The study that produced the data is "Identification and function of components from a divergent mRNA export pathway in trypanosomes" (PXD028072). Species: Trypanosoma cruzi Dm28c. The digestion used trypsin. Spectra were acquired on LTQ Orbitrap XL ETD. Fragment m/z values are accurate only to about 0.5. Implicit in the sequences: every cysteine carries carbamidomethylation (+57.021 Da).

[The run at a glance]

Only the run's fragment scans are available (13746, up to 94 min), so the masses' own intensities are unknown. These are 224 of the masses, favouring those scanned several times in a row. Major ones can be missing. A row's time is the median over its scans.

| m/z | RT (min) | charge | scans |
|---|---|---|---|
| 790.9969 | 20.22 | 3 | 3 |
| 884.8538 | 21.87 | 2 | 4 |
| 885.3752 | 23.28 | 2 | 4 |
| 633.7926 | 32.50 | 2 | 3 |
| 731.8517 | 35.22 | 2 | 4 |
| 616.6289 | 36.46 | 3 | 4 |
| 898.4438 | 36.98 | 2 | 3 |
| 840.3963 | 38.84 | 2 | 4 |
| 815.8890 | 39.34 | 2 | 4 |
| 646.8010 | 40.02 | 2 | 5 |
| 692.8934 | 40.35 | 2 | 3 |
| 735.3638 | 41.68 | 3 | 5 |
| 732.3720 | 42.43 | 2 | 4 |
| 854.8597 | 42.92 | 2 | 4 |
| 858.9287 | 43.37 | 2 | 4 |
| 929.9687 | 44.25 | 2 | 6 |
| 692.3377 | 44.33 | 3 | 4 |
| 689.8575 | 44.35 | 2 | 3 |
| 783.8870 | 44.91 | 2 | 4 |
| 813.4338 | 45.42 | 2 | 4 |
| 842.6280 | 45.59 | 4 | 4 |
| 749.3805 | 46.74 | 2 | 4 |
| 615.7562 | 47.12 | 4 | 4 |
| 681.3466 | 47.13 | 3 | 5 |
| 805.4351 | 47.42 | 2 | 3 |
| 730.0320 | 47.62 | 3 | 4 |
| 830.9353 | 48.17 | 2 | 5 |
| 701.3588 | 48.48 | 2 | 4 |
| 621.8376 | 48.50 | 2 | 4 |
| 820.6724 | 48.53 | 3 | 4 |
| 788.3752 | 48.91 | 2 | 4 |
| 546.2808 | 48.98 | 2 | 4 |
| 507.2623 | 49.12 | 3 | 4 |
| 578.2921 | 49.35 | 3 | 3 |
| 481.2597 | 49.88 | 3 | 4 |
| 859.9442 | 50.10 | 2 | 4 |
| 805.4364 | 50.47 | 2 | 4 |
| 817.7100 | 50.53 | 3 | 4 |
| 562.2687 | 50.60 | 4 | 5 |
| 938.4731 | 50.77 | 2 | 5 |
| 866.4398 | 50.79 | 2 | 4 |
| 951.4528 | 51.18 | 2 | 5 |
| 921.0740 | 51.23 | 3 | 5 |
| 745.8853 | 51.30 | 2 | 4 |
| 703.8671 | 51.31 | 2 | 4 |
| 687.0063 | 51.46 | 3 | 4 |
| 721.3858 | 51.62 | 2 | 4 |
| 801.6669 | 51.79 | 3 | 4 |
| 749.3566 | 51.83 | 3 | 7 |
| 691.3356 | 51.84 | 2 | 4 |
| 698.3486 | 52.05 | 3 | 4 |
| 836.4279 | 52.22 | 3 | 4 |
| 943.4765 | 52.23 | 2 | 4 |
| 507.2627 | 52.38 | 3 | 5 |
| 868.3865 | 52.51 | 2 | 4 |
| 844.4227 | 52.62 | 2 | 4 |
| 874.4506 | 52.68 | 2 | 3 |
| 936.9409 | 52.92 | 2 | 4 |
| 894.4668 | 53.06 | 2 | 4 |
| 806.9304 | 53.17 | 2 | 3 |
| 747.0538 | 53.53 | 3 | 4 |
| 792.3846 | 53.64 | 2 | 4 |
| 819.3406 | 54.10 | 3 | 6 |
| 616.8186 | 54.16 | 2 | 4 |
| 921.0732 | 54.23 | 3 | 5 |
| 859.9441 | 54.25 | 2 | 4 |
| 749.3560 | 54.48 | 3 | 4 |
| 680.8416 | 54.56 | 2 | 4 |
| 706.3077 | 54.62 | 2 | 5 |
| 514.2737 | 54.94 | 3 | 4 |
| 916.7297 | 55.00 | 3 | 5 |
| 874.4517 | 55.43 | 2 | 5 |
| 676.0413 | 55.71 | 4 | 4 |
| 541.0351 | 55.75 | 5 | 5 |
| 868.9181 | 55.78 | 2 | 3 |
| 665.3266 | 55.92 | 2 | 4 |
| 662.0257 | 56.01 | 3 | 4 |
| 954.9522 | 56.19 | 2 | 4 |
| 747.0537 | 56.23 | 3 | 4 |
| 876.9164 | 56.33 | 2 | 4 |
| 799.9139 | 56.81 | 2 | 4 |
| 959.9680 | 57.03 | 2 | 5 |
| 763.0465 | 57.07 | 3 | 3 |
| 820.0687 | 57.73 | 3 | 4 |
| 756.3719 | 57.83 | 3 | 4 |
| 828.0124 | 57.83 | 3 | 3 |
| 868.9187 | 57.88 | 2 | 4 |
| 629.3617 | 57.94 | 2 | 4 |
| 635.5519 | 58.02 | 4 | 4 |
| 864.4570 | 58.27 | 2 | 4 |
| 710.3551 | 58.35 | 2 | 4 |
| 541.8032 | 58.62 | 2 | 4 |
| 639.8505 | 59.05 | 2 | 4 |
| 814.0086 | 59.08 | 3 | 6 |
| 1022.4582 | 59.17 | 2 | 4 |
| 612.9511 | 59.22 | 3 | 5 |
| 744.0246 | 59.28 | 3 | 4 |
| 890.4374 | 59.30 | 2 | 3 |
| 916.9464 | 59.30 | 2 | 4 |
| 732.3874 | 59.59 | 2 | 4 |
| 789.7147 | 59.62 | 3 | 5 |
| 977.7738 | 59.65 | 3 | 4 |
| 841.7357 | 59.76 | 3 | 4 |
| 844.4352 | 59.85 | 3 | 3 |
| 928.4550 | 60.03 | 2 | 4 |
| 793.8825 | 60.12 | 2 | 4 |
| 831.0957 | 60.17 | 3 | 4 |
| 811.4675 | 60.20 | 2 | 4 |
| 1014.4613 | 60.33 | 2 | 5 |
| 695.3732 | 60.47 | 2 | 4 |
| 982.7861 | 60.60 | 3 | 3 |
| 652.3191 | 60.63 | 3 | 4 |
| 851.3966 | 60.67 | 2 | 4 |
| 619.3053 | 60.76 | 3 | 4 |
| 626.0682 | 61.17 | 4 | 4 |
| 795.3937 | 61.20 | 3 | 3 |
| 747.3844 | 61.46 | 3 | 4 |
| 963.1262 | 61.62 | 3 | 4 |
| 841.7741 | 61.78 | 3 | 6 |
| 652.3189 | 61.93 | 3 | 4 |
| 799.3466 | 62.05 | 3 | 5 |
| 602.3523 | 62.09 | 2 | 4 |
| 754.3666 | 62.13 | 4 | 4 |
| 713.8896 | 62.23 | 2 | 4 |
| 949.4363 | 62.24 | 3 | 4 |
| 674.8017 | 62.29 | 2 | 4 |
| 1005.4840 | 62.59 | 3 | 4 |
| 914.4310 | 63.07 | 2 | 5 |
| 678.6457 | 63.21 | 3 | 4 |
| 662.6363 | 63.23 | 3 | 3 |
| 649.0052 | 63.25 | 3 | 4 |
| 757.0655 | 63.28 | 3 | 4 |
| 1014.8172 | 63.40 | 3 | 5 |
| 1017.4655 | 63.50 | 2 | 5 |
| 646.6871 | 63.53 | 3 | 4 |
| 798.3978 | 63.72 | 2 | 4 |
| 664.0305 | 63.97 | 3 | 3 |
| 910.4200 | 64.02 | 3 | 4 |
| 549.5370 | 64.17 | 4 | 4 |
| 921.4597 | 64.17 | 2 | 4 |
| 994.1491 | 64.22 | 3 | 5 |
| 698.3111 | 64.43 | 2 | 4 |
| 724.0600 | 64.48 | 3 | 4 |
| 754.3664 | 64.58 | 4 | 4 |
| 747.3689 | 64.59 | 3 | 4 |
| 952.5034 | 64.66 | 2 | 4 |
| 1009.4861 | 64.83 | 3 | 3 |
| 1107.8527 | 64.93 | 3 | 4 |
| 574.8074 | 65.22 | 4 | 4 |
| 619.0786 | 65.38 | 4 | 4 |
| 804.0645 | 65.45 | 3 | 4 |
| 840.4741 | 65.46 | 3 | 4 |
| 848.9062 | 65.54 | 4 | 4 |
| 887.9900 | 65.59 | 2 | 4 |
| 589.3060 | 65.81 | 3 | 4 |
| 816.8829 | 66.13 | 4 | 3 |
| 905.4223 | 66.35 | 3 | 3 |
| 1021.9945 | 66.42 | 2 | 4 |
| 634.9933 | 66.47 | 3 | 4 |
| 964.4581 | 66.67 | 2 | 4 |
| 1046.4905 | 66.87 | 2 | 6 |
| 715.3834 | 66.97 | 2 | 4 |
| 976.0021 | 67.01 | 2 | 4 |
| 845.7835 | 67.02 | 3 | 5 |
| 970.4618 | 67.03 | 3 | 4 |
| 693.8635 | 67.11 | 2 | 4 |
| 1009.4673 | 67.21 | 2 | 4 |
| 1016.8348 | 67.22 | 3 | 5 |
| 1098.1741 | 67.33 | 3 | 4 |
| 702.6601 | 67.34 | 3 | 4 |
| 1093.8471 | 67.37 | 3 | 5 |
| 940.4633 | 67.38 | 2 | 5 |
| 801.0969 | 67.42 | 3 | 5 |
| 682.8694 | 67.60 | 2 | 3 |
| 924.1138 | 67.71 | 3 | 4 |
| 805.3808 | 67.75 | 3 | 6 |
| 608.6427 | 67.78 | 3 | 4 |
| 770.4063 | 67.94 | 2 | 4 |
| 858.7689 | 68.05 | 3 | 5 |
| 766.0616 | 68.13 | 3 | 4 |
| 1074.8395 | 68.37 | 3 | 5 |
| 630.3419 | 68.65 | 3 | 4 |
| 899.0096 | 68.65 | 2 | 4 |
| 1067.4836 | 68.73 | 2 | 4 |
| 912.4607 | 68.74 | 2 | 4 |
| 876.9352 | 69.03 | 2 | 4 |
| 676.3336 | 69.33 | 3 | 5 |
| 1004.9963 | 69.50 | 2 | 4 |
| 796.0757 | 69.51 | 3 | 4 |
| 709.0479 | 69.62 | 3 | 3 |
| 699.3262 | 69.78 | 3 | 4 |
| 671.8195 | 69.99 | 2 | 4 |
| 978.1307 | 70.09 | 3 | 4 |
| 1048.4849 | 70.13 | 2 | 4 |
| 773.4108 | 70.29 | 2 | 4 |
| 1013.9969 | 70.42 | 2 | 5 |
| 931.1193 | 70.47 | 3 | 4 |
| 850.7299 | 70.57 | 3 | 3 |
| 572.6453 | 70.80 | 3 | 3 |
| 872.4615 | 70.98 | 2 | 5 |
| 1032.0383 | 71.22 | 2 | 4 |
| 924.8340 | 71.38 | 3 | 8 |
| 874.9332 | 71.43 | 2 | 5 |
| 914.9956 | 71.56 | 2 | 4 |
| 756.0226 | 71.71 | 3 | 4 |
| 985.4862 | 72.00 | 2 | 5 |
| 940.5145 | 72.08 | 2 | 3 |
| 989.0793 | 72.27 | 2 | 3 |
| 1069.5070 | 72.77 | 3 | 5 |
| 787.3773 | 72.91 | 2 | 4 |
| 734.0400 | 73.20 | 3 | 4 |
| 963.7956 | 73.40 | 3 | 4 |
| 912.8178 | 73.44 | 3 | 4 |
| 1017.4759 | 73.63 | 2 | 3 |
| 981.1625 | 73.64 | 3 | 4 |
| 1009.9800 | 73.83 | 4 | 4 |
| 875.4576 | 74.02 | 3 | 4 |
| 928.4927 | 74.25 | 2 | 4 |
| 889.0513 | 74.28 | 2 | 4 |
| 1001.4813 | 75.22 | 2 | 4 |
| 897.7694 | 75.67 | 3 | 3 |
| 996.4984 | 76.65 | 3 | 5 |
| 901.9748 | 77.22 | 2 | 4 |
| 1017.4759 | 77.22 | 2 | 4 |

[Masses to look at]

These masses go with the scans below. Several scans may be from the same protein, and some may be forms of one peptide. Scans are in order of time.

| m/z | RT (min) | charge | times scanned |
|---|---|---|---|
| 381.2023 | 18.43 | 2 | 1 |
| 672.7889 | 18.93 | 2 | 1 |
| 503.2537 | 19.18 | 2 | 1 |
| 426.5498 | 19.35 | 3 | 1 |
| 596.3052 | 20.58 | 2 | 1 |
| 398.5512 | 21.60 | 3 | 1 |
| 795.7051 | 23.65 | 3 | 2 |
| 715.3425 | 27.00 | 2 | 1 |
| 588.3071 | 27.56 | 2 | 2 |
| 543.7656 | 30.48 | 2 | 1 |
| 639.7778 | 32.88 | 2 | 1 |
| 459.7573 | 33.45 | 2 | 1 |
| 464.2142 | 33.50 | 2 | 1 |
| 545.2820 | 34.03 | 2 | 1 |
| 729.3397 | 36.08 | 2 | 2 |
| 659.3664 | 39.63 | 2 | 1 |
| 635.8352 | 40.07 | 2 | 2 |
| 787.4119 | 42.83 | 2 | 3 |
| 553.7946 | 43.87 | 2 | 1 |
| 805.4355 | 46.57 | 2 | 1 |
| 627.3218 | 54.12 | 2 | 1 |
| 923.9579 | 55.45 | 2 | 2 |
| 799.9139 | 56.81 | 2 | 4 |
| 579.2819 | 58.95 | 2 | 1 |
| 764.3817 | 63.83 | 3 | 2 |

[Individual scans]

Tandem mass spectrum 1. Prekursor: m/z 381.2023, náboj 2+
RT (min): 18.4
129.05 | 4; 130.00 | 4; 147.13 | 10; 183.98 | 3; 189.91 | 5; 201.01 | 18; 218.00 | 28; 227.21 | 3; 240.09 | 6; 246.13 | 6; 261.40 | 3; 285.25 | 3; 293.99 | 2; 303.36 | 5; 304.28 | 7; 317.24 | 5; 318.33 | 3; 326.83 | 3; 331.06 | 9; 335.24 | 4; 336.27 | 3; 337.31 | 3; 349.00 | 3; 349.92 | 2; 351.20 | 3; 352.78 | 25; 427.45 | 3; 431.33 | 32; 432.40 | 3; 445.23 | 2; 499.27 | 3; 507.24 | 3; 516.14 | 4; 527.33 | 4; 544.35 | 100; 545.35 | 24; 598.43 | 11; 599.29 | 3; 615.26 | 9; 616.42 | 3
Explained peaks: 147.13 = y1; 246.13 = y2; 317.24 = y3; 431.33 = y4; 544.35 = y5; 352.78 = y6^2; 218.00 = b2; 331.06 = b3; 445.23 = b4; 516.14 = b5; 615.26 = b6; 129.05 = y1-18; 527.33 = y5-17; 201.01 = b2-17; 499.27 = b5-17; 432.40 = y4 isotope; 545.35 = y5 isotope; 616.42 = b6 isotope
Possible sequences:
* GCLNAVK [0.99]

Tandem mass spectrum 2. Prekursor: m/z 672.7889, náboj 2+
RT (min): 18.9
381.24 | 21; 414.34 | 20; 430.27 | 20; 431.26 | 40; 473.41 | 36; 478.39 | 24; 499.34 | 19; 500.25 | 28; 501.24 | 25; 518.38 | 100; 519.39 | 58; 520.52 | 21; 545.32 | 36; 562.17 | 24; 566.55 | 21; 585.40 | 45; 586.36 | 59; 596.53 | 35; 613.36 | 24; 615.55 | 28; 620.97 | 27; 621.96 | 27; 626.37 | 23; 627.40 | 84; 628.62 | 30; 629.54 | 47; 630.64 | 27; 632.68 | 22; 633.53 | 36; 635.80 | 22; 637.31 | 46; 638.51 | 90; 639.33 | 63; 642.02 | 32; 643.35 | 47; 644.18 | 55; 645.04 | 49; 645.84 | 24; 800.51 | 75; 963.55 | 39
Explained peaks: 800.51 = y7; 963.55 = y8; 545.32 = b4
Possible sequences:
* HDEYPQEDSPK [0.90]

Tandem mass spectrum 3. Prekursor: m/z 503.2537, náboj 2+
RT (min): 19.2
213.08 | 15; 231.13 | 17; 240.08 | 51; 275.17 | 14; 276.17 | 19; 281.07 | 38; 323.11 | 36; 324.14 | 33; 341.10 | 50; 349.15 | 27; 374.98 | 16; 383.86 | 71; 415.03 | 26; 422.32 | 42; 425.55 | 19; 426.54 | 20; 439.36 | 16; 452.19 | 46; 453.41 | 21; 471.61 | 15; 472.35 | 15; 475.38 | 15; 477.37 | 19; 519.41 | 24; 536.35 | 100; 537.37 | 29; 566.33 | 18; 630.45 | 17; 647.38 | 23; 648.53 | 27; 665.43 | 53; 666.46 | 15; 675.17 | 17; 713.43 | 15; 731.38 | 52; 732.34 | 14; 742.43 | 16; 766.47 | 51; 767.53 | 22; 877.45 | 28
Explained peaks: 275.17 = y2; 422.32 = y3; 536.35 = y4; 665.43 = y5; 766.47 = y6; 383.86 = y6^2; 240.08 = b2; 341.10 = b3; 731.38 = b6; 647.38 = y5-18; 877.45 = y7-17; 323.11 = b3-18; 452.19 = b4-18; 566.33 = b5-18; 713.43 = b6-18; 537.37 = y4 isotope; 666.46 = y5 isotope; 732.34 = b6 isotope; 767.53 = y6 isotope
Possible sequences:
* (pyro)-QQTENFKK [0.99]

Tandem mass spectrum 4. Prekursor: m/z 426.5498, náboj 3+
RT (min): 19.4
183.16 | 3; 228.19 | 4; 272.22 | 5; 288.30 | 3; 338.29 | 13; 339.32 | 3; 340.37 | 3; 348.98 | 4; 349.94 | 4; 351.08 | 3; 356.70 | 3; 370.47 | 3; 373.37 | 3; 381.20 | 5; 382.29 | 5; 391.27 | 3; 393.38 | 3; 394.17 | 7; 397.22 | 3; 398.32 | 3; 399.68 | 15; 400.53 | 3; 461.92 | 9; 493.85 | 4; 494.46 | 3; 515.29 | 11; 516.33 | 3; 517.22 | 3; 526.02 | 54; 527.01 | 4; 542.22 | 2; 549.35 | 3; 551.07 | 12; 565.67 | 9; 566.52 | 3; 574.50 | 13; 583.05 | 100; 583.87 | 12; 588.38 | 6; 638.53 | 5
Explained peaks: 288.30 = y2; 549.35 = y4; 461.92 = y7^2; 526.02 = y8^2; 583.05 = y9^2; 228.19 = b2; 338.29 = b3-18
Possible sequences:
* LNKPM(ox)ENM(ox)LR [0.95]

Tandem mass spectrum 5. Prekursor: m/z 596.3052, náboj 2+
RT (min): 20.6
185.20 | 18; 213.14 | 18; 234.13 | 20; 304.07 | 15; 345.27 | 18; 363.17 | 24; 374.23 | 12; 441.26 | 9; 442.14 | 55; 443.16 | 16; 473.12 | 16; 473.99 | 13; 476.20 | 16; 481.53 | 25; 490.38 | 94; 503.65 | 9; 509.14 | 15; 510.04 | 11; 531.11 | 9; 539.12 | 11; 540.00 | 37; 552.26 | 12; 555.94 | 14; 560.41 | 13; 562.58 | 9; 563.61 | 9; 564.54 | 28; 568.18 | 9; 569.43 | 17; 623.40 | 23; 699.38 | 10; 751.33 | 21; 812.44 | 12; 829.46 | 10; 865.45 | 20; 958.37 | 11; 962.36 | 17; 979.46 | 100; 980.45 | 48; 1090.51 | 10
Explained peaks: 234.13 = y2; 363.17 = y3; 476.20 = y4; 623.40 = y5; 751.33 = y6; 865.45 = y7; 979.46 = y8; 490.38 = y8^2; 540.00 = y9^2; 213.14 = b2; 441.26 = b4; 569.43 = b5; 829.46 = b7; 958.37 = b8; 552.26 = b5-17; 699.38 = b6-17; 812.44 = b7-17; 185.20 = a2; 980.45 = y8 isotope
Possible sequences:
* IVNNQM(ox)IESK [0.99]

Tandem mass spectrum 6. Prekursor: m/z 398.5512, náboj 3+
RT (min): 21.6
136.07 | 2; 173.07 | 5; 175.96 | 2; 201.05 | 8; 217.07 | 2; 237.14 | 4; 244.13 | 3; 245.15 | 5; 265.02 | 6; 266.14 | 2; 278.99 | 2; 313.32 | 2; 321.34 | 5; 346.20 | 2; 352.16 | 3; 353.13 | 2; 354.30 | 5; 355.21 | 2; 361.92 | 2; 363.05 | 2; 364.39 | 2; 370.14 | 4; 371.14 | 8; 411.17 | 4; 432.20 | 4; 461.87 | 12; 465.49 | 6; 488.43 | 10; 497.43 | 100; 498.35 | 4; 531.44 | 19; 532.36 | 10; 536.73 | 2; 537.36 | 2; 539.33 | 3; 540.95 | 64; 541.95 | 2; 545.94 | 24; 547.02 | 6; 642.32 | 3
Explained peaks: 539.33 = y4; 354.30 = y6^2; 461.87 = y8^2; 497.43 = y9^2; 540.95 = y10^2; 201.05 = b2; 488.43 = y9-18^2
Possible sequences:
* LSATNPALHNR [0.99]

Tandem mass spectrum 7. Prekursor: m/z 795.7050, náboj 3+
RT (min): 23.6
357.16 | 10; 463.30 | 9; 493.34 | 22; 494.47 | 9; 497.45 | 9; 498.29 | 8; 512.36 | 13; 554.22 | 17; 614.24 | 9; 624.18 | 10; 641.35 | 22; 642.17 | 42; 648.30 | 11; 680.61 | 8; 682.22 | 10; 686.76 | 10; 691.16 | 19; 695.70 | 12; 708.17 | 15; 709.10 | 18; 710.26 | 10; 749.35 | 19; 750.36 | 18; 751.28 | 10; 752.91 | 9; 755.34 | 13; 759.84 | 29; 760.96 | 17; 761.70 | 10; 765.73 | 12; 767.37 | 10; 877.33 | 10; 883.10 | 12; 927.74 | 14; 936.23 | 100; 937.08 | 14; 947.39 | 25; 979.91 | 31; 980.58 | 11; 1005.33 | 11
Explained peaks: 493.34 = y5; 749.35 = y7; 877.33 = y8; 1005.33 = y9; 695.70 = y12^2; 759.84 = y13^2; 936.23 = y16^2; 979.91 = y17^2; 357.16 = b4; 691.16 = b13^2; 883.10 = b16^2; 494.47 = y5 isotope
Possible sequences:
* NGGQASPQQQQQQQQQQGGFGR [0.90]

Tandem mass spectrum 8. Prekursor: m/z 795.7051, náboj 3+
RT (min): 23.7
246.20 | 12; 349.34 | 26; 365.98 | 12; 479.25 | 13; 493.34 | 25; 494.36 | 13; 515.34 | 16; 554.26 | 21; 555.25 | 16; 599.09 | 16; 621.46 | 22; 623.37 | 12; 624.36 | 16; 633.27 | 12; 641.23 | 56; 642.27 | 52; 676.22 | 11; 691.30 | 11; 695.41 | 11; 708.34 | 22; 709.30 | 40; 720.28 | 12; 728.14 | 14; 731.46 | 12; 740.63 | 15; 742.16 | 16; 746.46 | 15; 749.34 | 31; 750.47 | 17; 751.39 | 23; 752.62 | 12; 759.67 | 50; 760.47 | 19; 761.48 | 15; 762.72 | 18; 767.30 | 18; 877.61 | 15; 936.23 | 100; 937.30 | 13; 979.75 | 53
Same precursor as scan 7 and at about the same time. Recurring here: scan 7's y5, y7, y8, y12^2, y13^2, y16^2 and y17^2.
Explained peaks: 493.34 = y5; 621.46 = y6; 749.34 = y7; 877.61 = y8; 695.41 = y12^2; 759.67 = y13^2; 936.23 = y16^2; 979.75 = y17^2; 515.34 = b6; 731.46 = y7-18; 750.47 = y7 isotope
Possible sequences:
* NGGQASPQQQQQQQQQQGGFGR [0.90]

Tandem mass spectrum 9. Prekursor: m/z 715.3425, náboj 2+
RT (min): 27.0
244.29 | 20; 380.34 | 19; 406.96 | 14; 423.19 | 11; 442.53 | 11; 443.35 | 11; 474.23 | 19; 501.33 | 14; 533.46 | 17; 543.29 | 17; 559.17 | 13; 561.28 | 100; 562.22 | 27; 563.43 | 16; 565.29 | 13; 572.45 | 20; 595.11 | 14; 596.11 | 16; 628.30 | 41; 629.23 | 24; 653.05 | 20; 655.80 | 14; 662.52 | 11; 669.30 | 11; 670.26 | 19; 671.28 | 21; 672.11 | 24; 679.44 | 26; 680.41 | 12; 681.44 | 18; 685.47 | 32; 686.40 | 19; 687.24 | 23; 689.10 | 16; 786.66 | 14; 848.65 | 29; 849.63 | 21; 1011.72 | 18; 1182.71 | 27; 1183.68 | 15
Explained peaks: 244.29 = y2; 443.35 = y4; 572.45 = y5; 685.47 = y6; 848.65 = y7; 1011.72 = y8; 1182.71 = y10; 672.11 = y11^2; 565.29 = b5-17; 686.40 = y6 isotope; 849.63 = y7 isotope; 1183.68 = y10 isotope
Possible sequences:
* SCGNYYLEAKPK [0.99]

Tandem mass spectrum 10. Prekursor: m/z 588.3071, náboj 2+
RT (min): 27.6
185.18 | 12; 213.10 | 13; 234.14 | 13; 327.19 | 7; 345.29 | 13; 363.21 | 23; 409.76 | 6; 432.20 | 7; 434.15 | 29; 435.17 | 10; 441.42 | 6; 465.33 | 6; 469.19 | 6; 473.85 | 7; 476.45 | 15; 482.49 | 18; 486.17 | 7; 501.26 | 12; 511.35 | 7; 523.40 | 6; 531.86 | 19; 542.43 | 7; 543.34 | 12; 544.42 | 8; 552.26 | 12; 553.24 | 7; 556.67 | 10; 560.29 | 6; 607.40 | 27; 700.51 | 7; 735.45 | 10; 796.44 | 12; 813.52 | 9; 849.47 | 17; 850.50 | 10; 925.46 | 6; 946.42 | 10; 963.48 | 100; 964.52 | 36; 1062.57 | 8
Relative to scan 5, this peptide measures about 16.00 Da lighter. The peaks in common include scan 5's b2, b4, y2, y3 and y4. Shifted by that mass: that scan's b7 to 813.52, y5 to 607.40, y6 to 735.45, y7 to 849.47, y8 to 963.48.
Explained peaks: 234.14 = y2; 363.21 = y3; 476.45 = y4; 607.40 = y5; 735.45 = y6; 849.47 = y7; 963.48 = y8; 482.49 = y8^2; 1062.57 = y9; 531.86 = y9^2; 213.10 = b2; 327.19 = b3; 441.42 = b4; 700.51 = b6; 813.52 = b7; 345.29 = y3-18; 946.42 = y8-17; 552.26 = b5-17; 796.44 = b7-17; 925.46 = b8-17; 185.18 = a2; 850.50 = y7 isotope; 964.52 = y8 isotope
Possible sequences:
* IVNNQMIESK [0.99]

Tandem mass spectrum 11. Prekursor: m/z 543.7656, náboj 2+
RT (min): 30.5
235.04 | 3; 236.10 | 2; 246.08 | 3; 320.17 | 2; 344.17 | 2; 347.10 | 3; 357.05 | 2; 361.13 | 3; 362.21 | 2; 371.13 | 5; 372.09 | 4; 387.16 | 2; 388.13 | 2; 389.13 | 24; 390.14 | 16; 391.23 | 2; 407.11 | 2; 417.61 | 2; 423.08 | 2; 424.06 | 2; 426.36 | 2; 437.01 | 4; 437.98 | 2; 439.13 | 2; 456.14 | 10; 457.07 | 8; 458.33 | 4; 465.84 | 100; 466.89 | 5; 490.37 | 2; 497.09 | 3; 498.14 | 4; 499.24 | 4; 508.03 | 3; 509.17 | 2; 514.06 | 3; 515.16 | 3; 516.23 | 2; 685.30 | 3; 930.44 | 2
Explained peaks: 246.08 = y2; 361.13 = y3; 458.33 = y4; 930.44 = y8; 465.84 = y8^2
Possible sequences:
* GVPLDM(ox)PDAR [0.99]

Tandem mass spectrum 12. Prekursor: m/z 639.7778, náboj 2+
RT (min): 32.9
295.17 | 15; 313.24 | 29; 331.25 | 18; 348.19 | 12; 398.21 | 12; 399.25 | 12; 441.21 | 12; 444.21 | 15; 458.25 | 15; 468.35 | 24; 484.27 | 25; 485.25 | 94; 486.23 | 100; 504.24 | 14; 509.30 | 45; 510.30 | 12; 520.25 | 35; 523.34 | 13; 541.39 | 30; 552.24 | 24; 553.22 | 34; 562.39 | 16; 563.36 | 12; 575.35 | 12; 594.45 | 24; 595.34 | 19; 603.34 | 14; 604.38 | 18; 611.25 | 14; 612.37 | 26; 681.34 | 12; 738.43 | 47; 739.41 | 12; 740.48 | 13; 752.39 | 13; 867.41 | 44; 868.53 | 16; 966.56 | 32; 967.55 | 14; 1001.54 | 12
Explained peaks: 509.30 = y4; 681.34 = y6; 738.43 = y7; 867.41 = y8; 966.56 = y9; 313.24 = b2; 541.39 = b4; 295.17 = b2-18; 523.34 = b4-18; 752.39 = b7-18; 510.30 = y4 isotope; 739.41 = y7 isotope; 868.53 = y8 isotope; 967.55 = y9 isotope
Possible sequences:
* (fo)-HFVEGGDYGNR [0.85]
* anything else [0.15]

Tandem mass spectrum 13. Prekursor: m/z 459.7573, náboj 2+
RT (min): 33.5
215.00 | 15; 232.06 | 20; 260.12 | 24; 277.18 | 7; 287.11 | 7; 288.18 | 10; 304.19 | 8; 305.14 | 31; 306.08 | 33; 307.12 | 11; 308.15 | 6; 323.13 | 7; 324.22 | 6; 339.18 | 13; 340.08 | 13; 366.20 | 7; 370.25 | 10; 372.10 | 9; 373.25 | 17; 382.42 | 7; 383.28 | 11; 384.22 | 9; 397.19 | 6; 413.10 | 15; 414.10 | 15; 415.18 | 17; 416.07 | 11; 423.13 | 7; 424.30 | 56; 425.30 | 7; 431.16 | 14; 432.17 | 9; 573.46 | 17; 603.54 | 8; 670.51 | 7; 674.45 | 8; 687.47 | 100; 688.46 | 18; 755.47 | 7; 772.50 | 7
Explained peaks: 260.12 = y2; 373.25 = y3; 573.46 = y5; 287.11 = y5^2; 687.47 = y6; 424.30 = y7^2; 232.06 = b2; 772.50 = b7; 670.51 = y6-17; 755.47 = b7-17; 415.18 = b4-18 or y7-18^2; 688.46 = y6 isotope
Possible sequences:
* ACNSLLLK [0.99]

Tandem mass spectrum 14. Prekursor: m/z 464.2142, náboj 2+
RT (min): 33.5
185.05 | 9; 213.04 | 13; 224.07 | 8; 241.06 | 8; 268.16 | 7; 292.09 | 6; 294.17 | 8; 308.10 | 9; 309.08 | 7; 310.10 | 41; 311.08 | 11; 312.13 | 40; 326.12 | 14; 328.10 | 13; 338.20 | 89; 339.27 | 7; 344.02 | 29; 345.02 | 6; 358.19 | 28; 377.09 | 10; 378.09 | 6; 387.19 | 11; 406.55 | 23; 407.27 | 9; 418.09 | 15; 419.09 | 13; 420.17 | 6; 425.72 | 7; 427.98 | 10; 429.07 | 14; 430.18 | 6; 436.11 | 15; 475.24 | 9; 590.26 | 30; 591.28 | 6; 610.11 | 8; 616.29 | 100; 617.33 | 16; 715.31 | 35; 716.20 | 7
Explained peaks: 338.20 = y2; 616.29 = y4; 715.31 = y5; 358.19 = y5^2; 213.04 = b2; 312.13 = b3; 475.24 = b4; 590.26 = b5; 436.11 = y3-17; 294.17 = b3-18; 185.05 = a2; 591.28 = b5 isotope; 617.33 = y4 isotope; 716.20 = y5 isotope
Possible sequences:
* DPVYDYR [0.99]

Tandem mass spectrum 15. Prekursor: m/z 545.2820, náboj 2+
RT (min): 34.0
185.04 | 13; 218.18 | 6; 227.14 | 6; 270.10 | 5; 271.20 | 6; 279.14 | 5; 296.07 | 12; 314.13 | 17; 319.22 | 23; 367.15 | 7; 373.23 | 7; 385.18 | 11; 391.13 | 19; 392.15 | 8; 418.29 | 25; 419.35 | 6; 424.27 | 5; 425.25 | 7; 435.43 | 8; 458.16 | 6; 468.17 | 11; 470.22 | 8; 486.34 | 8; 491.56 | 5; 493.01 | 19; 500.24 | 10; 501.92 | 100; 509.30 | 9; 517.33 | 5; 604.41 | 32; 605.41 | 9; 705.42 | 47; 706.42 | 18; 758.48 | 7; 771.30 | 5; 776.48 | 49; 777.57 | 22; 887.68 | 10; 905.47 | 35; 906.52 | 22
Explained peaks: 218.18 = y2; 319.22 = y3; 418.29 = y4; 604.41 = y5; 705.42 = y6; 776.48 = y7; 905.47 = y8; 501.92 = y9^2; 185.04 = b2; 314.13 = b3; 385.18 = b4; 486.34 = b5; 771.30 = b7; 758.48 = y7-18; 493.01 = y9-18^2; 296.07 = b3-18; 367.15 = b4-18; 468.17 = b5-18; 458.16 = a5; 419.35 = y4 isotope; 605.41 = y5 isotope; 706.42 = y6 isotope; 777.57 = y7 isotope; 906.52 = y8 isotope
Possible sequences:
* SPEATWVTAK [0.99]

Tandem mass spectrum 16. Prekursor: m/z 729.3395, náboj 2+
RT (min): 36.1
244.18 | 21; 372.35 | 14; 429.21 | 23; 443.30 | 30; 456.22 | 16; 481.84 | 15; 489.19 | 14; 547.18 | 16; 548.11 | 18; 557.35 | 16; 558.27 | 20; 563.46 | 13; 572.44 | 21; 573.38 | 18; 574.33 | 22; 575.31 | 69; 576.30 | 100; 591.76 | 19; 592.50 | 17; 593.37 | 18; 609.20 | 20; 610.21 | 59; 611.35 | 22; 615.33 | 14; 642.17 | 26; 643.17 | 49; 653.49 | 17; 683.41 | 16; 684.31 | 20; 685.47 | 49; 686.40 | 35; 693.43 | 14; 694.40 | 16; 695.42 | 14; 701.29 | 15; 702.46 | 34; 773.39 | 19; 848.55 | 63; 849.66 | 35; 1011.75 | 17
Relative to scan 9, the neutral mass is about 27.99 Da heavier. Recurring here: that scan's y2, y4, y5, y6 and y7.
Explained peaks: 244.18 = y2; 372.35 = y3; 443.30 = y4; 572.44 = y5; 685.47 = y6; 848.55 = y7; 563.46 = y9^2; 591.76 = y10^2; 610.21 = b5; 773.39 = b6; 429.21 = b4-18; 611.35 = b5 isotope; 849.66 = y7 isotope
Possible sequences:
* (fo)-SCGNYYLEAKPK [0.70]
* S(fo)CGNYYLEAKPK [0.15]
The site of the modification is ambiguous.

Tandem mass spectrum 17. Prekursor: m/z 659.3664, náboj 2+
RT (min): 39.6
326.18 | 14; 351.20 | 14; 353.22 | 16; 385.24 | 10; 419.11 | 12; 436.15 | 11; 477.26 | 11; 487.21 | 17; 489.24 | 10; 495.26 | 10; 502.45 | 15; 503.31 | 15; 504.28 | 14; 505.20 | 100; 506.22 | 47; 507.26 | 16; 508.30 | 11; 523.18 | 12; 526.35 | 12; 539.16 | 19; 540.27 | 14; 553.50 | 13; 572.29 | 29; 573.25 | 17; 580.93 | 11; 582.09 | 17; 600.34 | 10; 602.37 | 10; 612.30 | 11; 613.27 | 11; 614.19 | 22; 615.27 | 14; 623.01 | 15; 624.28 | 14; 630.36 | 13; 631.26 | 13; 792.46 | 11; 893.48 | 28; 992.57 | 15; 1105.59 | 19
Explained peaks: 353.22 = y6^2; 792.46 = y7; 893.48 = y8; 992.57 = y9; 1105.59 = y10; 553.50 = y10^2; 326.18 = b3; 526.35 = b5; 613.27 = b6; 572.29 = y5-18
Possible sequences:
* VIIVTSDENSLK [0.90]

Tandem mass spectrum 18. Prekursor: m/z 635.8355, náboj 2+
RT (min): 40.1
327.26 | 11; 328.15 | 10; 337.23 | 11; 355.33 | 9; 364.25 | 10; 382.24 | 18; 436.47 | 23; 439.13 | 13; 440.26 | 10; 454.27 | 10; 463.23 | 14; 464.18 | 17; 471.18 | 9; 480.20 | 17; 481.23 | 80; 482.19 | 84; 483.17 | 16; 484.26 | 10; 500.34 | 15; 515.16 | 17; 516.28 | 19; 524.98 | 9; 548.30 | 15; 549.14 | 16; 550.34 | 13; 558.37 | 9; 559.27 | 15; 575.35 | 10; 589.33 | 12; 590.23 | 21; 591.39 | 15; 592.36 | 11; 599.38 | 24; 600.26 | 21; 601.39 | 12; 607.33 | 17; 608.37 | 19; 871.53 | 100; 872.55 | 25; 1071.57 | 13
Explained peaks: 516.28 = y4; 871.53 = y7; 436.47 = y7^2; 1071.57 = y9; 382.24 = b4-18; 480.20 = b5-17; 608.37 = b6-18; 872.55 = y7 isotope
Possible sequences:
* QATVPEEVLER [0.90]

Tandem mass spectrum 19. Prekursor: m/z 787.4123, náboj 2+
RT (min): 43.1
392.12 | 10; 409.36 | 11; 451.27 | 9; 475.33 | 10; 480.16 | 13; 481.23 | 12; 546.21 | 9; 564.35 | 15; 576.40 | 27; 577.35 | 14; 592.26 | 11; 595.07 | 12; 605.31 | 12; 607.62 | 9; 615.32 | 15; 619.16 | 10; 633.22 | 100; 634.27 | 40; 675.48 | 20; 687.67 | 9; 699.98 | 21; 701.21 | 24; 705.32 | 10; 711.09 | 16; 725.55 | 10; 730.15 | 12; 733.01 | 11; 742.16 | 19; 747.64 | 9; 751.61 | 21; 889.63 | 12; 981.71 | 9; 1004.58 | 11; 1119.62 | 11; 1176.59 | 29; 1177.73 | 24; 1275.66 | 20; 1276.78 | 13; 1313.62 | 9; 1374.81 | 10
Explained peaks: 475.33 = y4; 576.40 = y5; 675.48 = y6; 889.63 = y8; 1004.58 = y9; 1119.62 = y10; 1176.59 = y11; 1275.66 = y12; 1374.81 = y13; 1177.73 = y11 isotope; 1276.78 = y12 isotope
Possible sequences:
* AQVVGDDLTVTNVSR [0.99]

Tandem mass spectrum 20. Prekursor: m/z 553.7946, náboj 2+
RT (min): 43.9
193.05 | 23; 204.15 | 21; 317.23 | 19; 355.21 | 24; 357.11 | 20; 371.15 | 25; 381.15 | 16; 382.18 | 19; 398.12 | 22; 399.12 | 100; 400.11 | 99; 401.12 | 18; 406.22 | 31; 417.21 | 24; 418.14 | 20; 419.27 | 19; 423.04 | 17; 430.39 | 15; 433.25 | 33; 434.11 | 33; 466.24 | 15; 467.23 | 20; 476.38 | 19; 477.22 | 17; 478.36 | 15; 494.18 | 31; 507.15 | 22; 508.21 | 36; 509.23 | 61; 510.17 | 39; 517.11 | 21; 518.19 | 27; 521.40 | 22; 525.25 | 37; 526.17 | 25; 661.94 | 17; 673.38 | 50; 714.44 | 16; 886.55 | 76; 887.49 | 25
Explained peaks: 204.15 = y2; 317.23 = y3; 430.39 = y4; 673.38 = y6; 886.55 = y9; 525.25 = y10^2; 193.05 = a2; 887.49 = y9 isotope
Possible sequences:
* GYGGVNELLGK [0.99]

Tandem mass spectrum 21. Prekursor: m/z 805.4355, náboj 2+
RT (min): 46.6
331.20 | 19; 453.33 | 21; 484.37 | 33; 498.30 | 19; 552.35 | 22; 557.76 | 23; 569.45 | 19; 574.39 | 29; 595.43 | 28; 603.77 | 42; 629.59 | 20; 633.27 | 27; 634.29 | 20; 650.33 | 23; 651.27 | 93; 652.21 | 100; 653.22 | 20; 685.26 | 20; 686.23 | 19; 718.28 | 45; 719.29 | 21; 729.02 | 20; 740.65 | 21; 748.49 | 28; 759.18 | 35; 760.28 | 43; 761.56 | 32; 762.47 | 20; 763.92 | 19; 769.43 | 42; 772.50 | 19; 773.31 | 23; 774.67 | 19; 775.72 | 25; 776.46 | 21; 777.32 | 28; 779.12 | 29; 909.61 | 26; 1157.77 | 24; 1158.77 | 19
Explained peaks: none
Possible sequences: unidentified

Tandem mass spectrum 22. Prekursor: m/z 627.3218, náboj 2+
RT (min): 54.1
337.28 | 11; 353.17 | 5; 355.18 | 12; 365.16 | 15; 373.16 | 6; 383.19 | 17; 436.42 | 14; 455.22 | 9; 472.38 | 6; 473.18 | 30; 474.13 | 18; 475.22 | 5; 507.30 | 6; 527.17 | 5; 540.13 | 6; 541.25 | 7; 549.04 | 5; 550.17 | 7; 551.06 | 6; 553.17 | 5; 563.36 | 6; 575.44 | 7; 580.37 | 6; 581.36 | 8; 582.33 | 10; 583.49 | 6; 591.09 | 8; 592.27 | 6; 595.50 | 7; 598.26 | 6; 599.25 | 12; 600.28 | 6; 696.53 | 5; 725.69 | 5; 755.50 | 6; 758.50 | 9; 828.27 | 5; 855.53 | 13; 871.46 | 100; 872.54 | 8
Explained peaks: 871.46 = y7; 436.42 = y7^2; 383.19 = b4; 365.16 = b4-18; 355.18 = a4; 581.36 = a6; 872.54 = y7 isotope
Possible sequences:
* (pyro)-QATVPEEVLER [0.60]
* anything else [0.40]

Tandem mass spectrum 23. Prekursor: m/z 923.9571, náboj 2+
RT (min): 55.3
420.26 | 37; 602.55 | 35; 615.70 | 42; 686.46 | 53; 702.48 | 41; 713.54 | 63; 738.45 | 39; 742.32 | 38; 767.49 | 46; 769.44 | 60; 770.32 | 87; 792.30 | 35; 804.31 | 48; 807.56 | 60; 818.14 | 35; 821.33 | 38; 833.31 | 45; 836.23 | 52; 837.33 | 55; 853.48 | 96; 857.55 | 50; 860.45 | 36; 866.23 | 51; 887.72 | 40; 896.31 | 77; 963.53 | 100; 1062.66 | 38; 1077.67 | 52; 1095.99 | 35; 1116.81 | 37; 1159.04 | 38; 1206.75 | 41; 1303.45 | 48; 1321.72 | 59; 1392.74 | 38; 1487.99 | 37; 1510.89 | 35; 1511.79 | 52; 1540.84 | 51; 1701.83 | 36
Explained peaks: 420.26 = y3; 963.53 = y8; 1062.66 = y9; 1206.75 = y11; 1321.72 = y12; 1392.74 = y13; 818.14 = y15^2; 1540.84 = b15; 767.49 = b8-18
Possible sequences:
* VIELADGSVDEEGILCK [0.99]

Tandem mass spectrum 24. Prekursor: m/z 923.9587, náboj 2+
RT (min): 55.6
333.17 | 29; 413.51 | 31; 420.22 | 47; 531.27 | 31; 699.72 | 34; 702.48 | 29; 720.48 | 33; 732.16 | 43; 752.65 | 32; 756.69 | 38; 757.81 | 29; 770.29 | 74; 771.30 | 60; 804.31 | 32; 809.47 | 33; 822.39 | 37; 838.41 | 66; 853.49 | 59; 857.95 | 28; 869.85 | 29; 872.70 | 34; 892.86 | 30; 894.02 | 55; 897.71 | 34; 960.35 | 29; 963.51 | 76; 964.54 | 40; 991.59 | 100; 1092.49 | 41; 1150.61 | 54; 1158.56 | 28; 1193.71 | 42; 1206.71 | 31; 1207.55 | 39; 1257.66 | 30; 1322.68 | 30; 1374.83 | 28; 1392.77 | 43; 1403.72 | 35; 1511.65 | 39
The same precursor as scan 23 and at about the same time. Shared peaks include that scan's y3, y8, y11 and y13.
Explained peaks: 420.22 = y3; 963.51 = y8; 1206.71 = y11; 1392.77 = y13; 1257.66 = b12; 702.48 = y6-17; 1374.83 = y13-18; 964.54 = y8 isotope
Possible sequences:
* VIELADGSVDEEGILCK [0.90]

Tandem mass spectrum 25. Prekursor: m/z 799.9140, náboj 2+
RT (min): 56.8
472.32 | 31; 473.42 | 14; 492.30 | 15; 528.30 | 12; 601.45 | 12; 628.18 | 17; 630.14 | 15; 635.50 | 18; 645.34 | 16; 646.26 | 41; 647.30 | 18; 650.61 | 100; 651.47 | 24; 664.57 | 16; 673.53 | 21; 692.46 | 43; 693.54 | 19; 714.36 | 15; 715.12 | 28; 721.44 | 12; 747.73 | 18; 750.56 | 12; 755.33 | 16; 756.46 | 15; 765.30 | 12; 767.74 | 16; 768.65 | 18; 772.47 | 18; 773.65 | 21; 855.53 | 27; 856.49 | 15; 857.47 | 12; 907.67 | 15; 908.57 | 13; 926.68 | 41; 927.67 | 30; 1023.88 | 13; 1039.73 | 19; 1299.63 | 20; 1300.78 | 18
Explained peaks: 472.32 = y4; 635.50 = y5; 692.46 = y6; 855.53 = y7; 926.68 = y8; 1039.73 = y9; 1299.63 = y11; 650.61 = y11^2; 715.12 = y12^2; 673.53 = b6; 907.67 = b8; 645.34 = a6; 473.42 = y4 isotope; 693.54 = y6 isotope; 856.49 = y7 isotope; 927.67 = y8 isotope; 1300.78 = y11 isotope
Possible sequences:
* AVEPYIAYGYPSLR [0.99]

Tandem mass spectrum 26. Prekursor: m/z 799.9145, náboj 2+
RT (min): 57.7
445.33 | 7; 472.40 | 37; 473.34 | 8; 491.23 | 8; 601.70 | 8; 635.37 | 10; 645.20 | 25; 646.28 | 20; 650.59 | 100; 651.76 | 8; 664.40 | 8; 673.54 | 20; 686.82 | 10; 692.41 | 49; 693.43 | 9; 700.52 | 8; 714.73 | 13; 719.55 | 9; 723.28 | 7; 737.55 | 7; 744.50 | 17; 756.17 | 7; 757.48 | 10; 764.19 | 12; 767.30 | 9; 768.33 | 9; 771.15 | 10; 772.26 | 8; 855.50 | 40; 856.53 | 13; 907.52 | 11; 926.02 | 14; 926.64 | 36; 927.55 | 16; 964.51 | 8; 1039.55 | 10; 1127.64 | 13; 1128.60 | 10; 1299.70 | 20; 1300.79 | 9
The same precursor as scan 25. The peaks in common include that scan's y4, y5, y6, y7, y8, y9, y11 and y11^2.
Explained peaks: 472.40 = y4; 635.37 = y5; 692.41 = y6; 855.50 = y7; 926.64 = y8; 1039.55 = y9; 1299.70 = y11; 650.59 = y11^2; 673.54 = b6; 744.50 = b7; 907.52 = b8; 964.51 = b9; 1127.64 = b10; 473.34 = y4 isotope; 693.43 = y6 isotope; 856.53 = y7 isotope; 927.55 = y8 isotope; 1128.60 = b10 isotope; 1300.79 = y11 isotope
Possible sequences:
* AVEPYIAYGYPSLR [0.99]

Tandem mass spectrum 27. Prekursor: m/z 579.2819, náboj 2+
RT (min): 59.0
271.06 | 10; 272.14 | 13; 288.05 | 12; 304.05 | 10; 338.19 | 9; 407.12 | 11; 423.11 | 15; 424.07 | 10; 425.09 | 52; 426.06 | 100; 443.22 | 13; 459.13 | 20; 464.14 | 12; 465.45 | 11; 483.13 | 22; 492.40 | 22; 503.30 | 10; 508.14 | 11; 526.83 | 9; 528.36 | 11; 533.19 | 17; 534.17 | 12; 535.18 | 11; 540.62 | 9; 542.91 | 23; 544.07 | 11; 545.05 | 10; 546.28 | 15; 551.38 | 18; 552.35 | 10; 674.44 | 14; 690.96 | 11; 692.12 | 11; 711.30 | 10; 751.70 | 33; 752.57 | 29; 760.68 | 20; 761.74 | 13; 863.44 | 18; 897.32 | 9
Explained peaks: none
Possible sequences: unknown

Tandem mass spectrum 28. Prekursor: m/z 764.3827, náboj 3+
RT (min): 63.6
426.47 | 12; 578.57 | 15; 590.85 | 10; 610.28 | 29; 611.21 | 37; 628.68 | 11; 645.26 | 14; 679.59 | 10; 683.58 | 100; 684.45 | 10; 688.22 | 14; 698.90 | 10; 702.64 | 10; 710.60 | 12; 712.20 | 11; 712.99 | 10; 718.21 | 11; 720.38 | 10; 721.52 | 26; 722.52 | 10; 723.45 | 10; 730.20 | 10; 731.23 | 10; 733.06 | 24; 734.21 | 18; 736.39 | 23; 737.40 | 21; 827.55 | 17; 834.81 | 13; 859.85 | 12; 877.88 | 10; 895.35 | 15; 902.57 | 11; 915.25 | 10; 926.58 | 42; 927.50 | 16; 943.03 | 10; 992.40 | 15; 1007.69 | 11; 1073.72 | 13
Explained peaks: none
Possible sequences: no reliable match

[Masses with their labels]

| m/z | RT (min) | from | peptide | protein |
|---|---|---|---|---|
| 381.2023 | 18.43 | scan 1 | GCLNAVK | phosphopyruvate hydratase (V5BRU1) |
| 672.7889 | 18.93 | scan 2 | HDEYPQEDSPK | Cytoskeleton-associated protein CAP5.5 (V5DES7) |
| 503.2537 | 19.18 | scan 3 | (pyro)-QQTENFKK | 60S ribosomal protein L7 (V5DR72) |
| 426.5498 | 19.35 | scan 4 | LNKPM(ox)ENM(ox)LR | 60S ribosomal protein L7 (V5DR72) |
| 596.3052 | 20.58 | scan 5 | IVNNQM(ox)IESK | 60S ribosomal protein L7 (V5DR72) |
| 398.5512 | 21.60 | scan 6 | LSATNPALHNR | Cytoskeleton-associated protein CAP5.5 (V5DES7) |
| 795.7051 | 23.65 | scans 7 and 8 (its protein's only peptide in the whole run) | NGGQASPQQQQQQQQQQGGFGR | RESC1/2 CYTH-like domain-containing protein (V5BVS4) (rests on one peptide) |
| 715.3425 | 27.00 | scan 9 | SCGNYYLEAKPK | 60S ribosomal protein L7 (V5DR72) |
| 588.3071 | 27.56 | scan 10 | IVNNQMIESK | 60S ribosomal protein L7 (V5DR72) |
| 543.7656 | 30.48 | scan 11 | GVPLDM(ox)PDAR | Cytoskeleton-associated protein CAP5.5 (V5DES7) |
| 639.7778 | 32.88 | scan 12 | (fo)-HFVEGGDYGNR | 60S ribosomal protein L7 (V5DR72) |
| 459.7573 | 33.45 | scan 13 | ACNSLLLK | phosphopyruvate hydratase (V5BRU1) |
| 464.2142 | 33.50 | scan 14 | DPVYDYR | Cytoskeleton-associated protein CAP5.5 (V5DES7) |
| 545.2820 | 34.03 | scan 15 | SPEATWVTAK | phosphopyruvate hydratase (V5BRU1) |
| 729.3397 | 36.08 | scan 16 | (fo)-SCGNYYLEAKPK (site uncertain) | 60S ribosomal protein L7 (V5DR72) |
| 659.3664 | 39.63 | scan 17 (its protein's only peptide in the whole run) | VIIVTSDENSLK | Paraflagellar rod component (V5BJ29) (rests on one peptide) |
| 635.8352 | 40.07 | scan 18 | QATVPEEVLER | Cytoskeleton-associated protein CAP5.5 (V5DES7) |
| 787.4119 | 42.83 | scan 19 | AQVVGDDLTVTNVSR | phosphopyruvate hydratase (V5BRU1) |
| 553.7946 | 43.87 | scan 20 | GYGGVNELLGK | Cytoskeleton-associated protein CAP5.5 (V5DES7) |
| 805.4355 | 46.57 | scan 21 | unknown | - |
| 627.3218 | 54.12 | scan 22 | (pyro)-QATVPEEVLER (uncertain) | Cytoskeleton-associated protein CAP5.5 (V5DES7), if the peptide is right |
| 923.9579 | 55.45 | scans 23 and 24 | VIELADGSVDEEGILCK | Cytoskeleton-associated protein CAP5.5 (V5DES7) |
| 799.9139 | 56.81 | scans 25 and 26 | AVEPYIAYGYPSLR | 60S ribosomal protein L7 (V5DR72) |
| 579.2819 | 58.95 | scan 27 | unknown | - |
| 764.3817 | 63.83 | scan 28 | unknown | - |

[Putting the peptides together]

- Scans 1, 13, 15 and 19: 4 peptides of phosphopyruvate hydratase (TCDM_04067, V5BRU1). These scans cover residues 61-67, 263-272, 313-327 and 336-343 of its 429 residues.
- Scans 2, 6, 11, 14, 18, 20, 23 and 24: 7 peptides of Cytoskeleton-associated protein CAP5.5 (TCDM_05540, V5DES7). These scans cover residues 49-59, 194-210, 399-409, 526-532, 567-576, 670-680 and 756-766 of its 792 residues. Scan 22 may belong here too.
- Scans 3, 4, 5, 9, 10, 12, 16, 25 and 26: 6 peptides of 60S ribosomal protein L7 (TCDM_01378, V5DR72). These scans cover residues 21-28, 71-82, 119-142, 163-172 and 220-230 of its 242 residues.